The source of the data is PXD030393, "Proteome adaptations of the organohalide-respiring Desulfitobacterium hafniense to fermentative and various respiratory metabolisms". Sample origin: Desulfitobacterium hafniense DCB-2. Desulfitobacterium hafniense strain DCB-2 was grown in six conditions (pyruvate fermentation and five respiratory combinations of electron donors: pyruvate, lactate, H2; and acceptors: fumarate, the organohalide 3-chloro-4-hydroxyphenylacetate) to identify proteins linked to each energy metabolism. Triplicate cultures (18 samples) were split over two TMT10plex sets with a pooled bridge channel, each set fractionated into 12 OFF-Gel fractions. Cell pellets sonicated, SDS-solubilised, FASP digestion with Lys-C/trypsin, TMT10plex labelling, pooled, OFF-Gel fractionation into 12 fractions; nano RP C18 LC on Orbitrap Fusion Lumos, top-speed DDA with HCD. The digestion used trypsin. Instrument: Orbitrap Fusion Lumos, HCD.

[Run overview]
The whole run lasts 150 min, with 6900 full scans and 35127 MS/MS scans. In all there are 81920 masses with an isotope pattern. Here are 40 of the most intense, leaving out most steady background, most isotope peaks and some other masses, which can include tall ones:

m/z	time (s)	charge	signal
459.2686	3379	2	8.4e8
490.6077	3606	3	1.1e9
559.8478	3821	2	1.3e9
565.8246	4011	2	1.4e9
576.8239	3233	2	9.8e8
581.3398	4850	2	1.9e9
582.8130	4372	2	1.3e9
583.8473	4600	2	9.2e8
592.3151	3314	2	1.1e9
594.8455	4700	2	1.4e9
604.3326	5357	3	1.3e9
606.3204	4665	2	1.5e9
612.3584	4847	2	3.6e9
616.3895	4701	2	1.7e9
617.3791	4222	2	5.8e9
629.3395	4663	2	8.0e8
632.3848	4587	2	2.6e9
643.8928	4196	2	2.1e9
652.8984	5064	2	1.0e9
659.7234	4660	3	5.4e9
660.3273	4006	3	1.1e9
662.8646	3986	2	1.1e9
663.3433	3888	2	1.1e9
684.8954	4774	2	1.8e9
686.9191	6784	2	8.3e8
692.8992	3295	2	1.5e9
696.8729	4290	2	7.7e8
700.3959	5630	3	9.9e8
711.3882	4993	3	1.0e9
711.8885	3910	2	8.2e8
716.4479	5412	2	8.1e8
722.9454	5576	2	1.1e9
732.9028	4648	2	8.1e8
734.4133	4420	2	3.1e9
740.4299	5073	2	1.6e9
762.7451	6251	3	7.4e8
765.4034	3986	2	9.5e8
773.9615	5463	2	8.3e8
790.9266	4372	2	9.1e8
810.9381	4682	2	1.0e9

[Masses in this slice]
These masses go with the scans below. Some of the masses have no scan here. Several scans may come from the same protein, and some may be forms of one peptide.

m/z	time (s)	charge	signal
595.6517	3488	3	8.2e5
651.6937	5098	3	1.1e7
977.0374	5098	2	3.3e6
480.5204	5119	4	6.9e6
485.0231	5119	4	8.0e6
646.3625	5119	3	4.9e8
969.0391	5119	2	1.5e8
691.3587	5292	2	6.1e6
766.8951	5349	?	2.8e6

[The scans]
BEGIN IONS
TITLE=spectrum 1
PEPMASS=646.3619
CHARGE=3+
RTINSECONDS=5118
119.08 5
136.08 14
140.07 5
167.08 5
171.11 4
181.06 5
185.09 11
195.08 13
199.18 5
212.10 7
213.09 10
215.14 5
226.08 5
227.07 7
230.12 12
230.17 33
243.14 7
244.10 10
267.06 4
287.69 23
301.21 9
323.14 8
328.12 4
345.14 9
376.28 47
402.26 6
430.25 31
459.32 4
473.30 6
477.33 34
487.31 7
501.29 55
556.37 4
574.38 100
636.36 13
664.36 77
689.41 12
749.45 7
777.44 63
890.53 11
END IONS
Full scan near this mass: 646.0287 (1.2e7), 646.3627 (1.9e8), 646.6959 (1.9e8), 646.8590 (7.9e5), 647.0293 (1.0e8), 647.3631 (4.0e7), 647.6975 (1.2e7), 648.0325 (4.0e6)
Assigned peaks:
376.28 → y1+ +K[TMT6plex]
477.33 → y2+ +T
574.38 → y3+ +P
287.69 → y3++
689.41 → y4+ +D
301.21 → b1+ +[TMT6plex]-A
430.25 → b2+ +E
501.29 → b3+ +A
664.36 → b4+ +Y
777.44 → b5+ +L
890.53 → b6+ +I
459.32 → y2-H2O+
556.37 → y3-H2O+
402.26 → a2+
473.30 → a3+
636.36 → a4+
749.45 → a5+
185.09 → DP-CO internal
212.10 → TQ-H2O internal
213.09 → DP internal
215.14 → IE-CO internal
230.12 → TQ internal
243.14 → IE internal
244.10 → QD internal
345.14 → TQD internal
136.08 → imm Y
230.17 → tag ion
Best candidate: [TMT6plex]-AEAYLIETQDPTK[TMT6plex]
ID confidence: very strong

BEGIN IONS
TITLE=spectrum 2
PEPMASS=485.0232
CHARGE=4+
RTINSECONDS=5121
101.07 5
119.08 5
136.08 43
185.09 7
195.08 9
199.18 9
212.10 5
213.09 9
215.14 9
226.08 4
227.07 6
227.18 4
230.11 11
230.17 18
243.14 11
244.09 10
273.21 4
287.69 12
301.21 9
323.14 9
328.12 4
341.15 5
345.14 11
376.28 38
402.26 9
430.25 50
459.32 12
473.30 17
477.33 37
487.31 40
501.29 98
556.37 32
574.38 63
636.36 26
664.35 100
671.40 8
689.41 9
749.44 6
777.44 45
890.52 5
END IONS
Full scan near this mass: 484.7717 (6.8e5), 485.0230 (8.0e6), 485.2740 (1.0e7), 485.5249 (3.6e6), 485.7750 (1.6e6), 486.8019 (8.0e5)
The same neutral mass as scan 1, at another charge and at about the same time. Recurring here: scan 1's b4+, b5+, b6+, y1+, y2+, y3+, y3++ and y4+.
Assigned peaks:
376.28 → y1+ +K[TMT6plex]
477.33 → y2+ +T
574.38 → y3+ +P
287.69 → y3++
689.41 → y4+ +D
301.21 → b1+ +[TMT6plex]-A
430.25 → b2+ +E
501.29 → b3+ +A
664.35 → b4+ +Y
777.44 → b5+ +L
890.52 → b6+ +I
459.32 → y2-H2O+
556.37 → y3-H2O+
671.40 → y4-H2O+
273.21 → a1+
402.26 → a2+
473.30 → a3+
636.36 → a4+
749.44 → a5+
185.09 → DP-CO internal
199.18 → LI-CO internal
212.10 → TQ-H2O internal
213.09 → DP internal
215.14 → IE-CO internal
227.18 → LI internal
230.11 → TQ internal
243.14 → IE internal
244.09 → QD internal
341.15 → QDP internal
345.14 → TQD internal
101.07 → imm Q
136.08 → imm Y
230.17 → tag ion
Best candidate: [TMT6plex]-AEAYLIETQDPTK[TMT6plex]
ID confidence: very strong

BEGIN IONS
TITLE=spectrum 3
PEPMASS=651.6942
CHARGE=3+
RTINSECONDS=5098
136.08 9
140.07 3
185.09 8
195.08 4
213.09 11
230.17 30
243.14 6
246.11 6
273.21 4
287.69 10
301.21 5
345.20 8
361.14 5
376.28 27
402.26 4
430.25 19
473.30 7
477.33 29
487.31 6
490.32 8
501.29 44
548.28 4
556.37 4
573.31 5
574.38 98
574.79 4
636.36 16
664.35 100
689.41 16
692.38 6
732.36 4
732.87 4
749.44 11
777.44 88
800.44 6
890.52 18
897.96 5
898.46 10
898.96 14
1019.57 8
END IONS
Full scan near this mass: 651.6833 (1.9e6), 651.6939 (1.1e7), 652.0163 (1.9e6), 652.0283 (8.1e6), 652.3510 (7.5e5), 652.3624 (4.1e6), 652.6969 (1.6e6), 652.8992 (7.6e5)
Assigned peaks: none
Best candidate: unknown

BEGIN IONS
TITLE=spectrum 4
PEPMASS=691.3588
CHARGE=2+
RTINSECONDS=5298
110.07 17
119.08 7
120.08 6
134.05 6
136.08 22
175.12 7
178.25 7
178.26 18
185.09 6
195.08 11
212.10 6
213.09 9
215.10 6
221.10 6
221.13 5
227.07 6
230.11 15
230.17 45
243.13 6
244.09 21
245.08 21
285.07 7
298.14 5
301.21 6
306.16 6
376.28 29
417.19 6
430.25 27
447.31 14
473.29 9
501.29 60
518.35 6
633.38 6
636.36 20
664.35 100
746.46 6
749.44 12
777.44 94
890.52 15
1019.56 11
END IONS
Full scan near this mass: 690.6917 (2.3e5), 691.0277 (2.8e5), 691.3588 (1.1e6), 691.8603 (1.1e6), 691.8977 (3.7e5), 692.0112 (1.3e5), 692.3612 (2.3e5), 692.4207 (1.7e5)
Against scan 2, the neutral mass is about 555.36 Da lighter. Recurring here: scan 2's b1+, b2+, b3+, b4+, b5+ and b6+. Shifted by that mass: scan 2's y4+ to 134.05 (y1+ here).
Assigned peaks:
134.05 → y1+ +D
301.21 → b1+ +[TMT6plex]-A
430.25 → b2+ +E
501.29 → b3+ +A
664.35 → b4+ +Y
777.44 → b5+ +L
890.52 → b6+ +I
1019.56 → b7+ +E
244.09 → y2-H2O+
245.08 → y2-NH3+
473.29 → a3+
636.36 → a4+
749.44 → a5+
212.10 → TQ-H2O internal
230.11 → TQ internal
243.13 → IE internal
136.08 → imm Y
230.17 → tag ion
Best candidate: [TMT6plex]-AEAYLIETQD
ID confidence: very strong

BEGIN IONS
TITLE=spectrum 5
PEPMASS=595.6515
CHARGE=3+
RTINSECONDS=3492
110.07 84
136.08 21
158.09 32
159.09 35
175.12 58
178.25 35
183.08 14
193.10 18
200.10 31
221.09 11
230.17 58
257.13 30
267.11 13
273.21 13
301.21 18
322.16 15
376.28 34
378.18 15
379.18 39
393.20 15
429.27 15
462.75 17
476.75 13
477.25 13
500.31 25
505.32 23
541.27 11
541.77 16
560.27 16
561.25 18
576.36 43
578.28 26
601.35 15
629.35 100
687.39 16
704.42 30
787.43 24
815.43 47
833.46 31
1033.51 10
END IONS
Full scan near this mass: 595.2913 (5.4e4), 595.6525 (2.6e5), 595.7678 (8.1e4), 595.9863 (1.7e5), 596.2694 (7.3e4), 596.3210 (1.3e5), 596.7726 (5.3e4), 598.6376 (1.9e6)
Assigned peaks:
376.28 → y1+ +K[TMT6plex]
505.32 → y2+ +Q[Deamidated]
576.36 → y3+ +A
704.42 → y4+ +Q
833.46 → y5+ +E
301.21 → b1+ +[TMT6plex]-A
429.27 → b2+ +Q
500.31 → b3+ +A
629.35 → b4+ +E
815.43 → b5+ +W
476.75 → b6++ +H
541.27 → b7++ +E
687.39 → y4-NH3+
477.25 → y6-NH3++
273.21 → a1+
601.35 → a4+
787.43 → a5+
200.10 → QA internal
267.11 → HE internal
110.07 → imm H
159.09 → imm W
230.17 → tag ion
Best candidate: [TMT6plex]-AQAEWHEQAQ[Deamidated]K[TMT6plex]
ID confidence: very strong

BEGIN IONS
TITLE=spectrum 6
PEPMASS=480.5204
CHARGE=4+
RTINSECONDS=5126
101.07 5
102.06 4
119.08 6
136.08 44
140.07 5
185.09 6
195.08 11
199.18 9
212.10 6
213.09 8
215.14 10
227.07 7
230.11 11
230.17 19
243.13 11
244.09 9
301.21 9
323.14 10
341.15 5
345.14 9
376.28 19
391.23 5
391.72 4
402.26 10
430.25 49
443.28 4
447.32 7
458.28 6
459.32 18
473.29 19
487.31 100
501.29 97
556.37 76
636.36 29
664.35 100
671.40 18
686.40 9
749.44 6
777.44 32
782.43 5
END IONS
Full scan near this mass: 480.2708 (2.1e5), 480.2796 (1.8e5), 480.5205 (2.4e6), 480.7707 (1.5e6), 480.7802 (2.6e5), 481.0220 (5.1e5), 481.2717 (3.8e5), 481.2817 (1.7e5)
Against scan 2, the neutral mass is about 18.01 Da lighter. Shared peaks include that scan's b1+, b2+, b3+, b4+, b5+ and y1+. Shifted by that mass: scan 2's y2+ to 459.32, y3+ to 556.37, y4+ to 671.40.
Assigned peaks:
376.28 → y1+ +K[TMT6plex]
459.32 → y2+ +T[Dehydrated]
556.37 → y3+ +P
671.40 → y4+ +D
301.21 → b1+ +[TMT6plex]-A
430.25 → b2+ +E
501.29 → b3+ +A
664.35 → b4+ +Y
777.44 → b5+ +L
782.43 → y5-NH3+
391.23 → y5-H2O++
391.72 → y5-NH3++
402.26 → a2+
473.29 → a3+
636.36 → a4+
749.44 → a5+
185.09 → DP-CO internal
212.10 → TQ-H2O internal
213.09 → DP internal
215.14 → IE-CO internal
230.11 → TQ internal
243.13 → IE internal
244.09 → QD internal
341.15 → QDP internal
345.14 → TQD internal
101.07 → imm Q
102.06 → imm E
136.08 → imm Y
230.17 → tag ion
Best candidate: [TMT6plex]-AEAYLIETQDPT[Dehydrated]K[TMT6plex]
ID confidence: strong

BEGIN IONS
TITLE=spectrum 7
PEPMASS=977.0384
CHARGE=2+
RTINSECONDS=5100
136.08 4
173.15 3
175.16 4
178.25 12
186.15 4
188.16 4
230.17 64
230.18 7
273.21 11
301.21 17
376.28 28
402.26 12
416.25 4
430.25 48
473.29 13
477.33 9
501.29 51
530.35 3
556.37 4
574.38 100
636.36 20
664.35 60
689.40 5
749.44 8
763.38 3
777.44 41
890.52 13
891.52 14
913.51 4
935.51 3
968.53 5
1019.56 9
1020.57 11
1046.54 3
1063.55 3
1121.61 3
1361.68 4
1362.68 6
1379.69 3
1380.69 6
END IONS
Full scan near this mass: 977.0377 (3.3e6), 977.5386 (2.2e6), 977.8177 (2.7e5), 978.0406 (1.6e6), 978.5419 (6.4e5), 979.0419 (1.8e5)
Assigned peaks: none
Best candidate: unassigned

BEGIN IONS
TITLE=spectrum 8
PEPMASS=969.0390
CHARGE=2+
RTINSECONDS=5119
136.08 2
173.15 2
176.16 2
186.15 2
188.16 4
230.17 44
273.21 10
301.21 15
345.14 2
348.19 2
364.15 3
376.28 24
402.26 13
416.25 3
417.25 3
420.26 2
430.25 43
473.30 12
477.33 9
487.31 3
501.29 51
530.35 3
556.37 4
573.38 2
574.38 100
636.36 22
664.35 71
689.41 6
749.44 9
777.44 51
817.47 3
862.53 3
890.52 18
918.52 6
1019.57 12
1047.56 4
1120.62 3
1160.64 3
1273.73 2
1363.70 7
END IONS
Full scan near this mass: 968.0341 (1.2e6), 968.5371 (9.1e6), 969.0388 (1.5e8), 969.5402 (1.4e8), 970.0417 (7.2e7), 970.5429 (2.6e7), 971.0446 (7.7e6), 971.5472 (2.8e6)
Same neutral mass as scan 2, at another charge and at about the same time. Shared peaks include scan 2's b3+, b4+, b5+, b6+, y1+, y2+, y3+ and y4+.
Assigned peaks:
376.28 → y1+ +K[TMT6plex]
477.33 → y2+ +T
574.38 → y3+ +P
689.41 → y4+ +D
817.47 → y5+ +Q
918.52 → y6+ +T
1047.56 → y7+ +E
1160.64 → y8+ +I
1273.73 → y9+ +L
301.21 → b1+ +[TMT6plex]-A
430.25 → b2+ +E
501.29 → b3+ +A
664.35 → b4+ +Y
777.44 → b5+ +L
890.52 → b6+ +I
1019.57 → b7+ +E
1120.62 → b8+ +T
1363.70 → b10+ +QD
556.37 → y3-H2O+
273.21 → a1+
402.26 → a2+
473.30 → a3+
636.36 → a4+
749.44 → a5+
862.53 → a6+
345.14 → TQD internal
348.19 → AYL internal
364.15 → EAY internal
136.08 → imm Y
230.17 → tag ion
Best candidate: [TMT6plex]-AEAYLIETQDPTK[TMT6plex]
ID confidence: very strong

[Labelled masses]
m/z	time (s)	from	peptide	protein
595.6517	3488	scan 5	[TMT6plex]-AQAEWHEQAQ[Deamidated]K[TMT6plex]	Major membrane immunogen, membrane-anchored lipoprotein (B8FP30)
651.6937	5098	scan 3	unknown	-
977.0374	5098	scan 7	unknown	-
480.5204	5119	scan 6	[TMT6plex]-AEAYLIETQDPT[Dehydrated]K[TMT6plex]	Major membrane immunogen, membrane-anchored lipoprotein (B8FP30)
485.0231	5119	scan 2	[TMT6plex]-AEAYLIETQDPTK[TMT6plex]	Major membrane immunogen, membrane-anchored lipoprotein (B8FP30)
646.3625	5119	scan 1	[TMT6plex]-AEAYLIETQDPTK[TMT6plex]	Major membrane immunogen, membrane-anchored lipoprotein (B8FP30)
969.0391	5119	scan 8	[TMT6plex]-AEAYLIETQDPTK[TMT6plex]	Major membrane immunogen, membrane-anchored lipoprotein (B8FP30)
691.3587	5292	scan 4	[TMT6plex]-AEAYLIETQD	Major membrane immunogen, membrane-anchored lipoprotein (B8FP30)
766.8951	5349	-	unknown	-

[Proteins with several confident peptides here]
- Scans 1, 2, 4, 5, 6 and 8: 3 peptides of Major membrane immunogen, membrane-anchored lipoprotein (Dhaf_1503, B8FP30). These scans cover residues 105-128 of its 415 residues.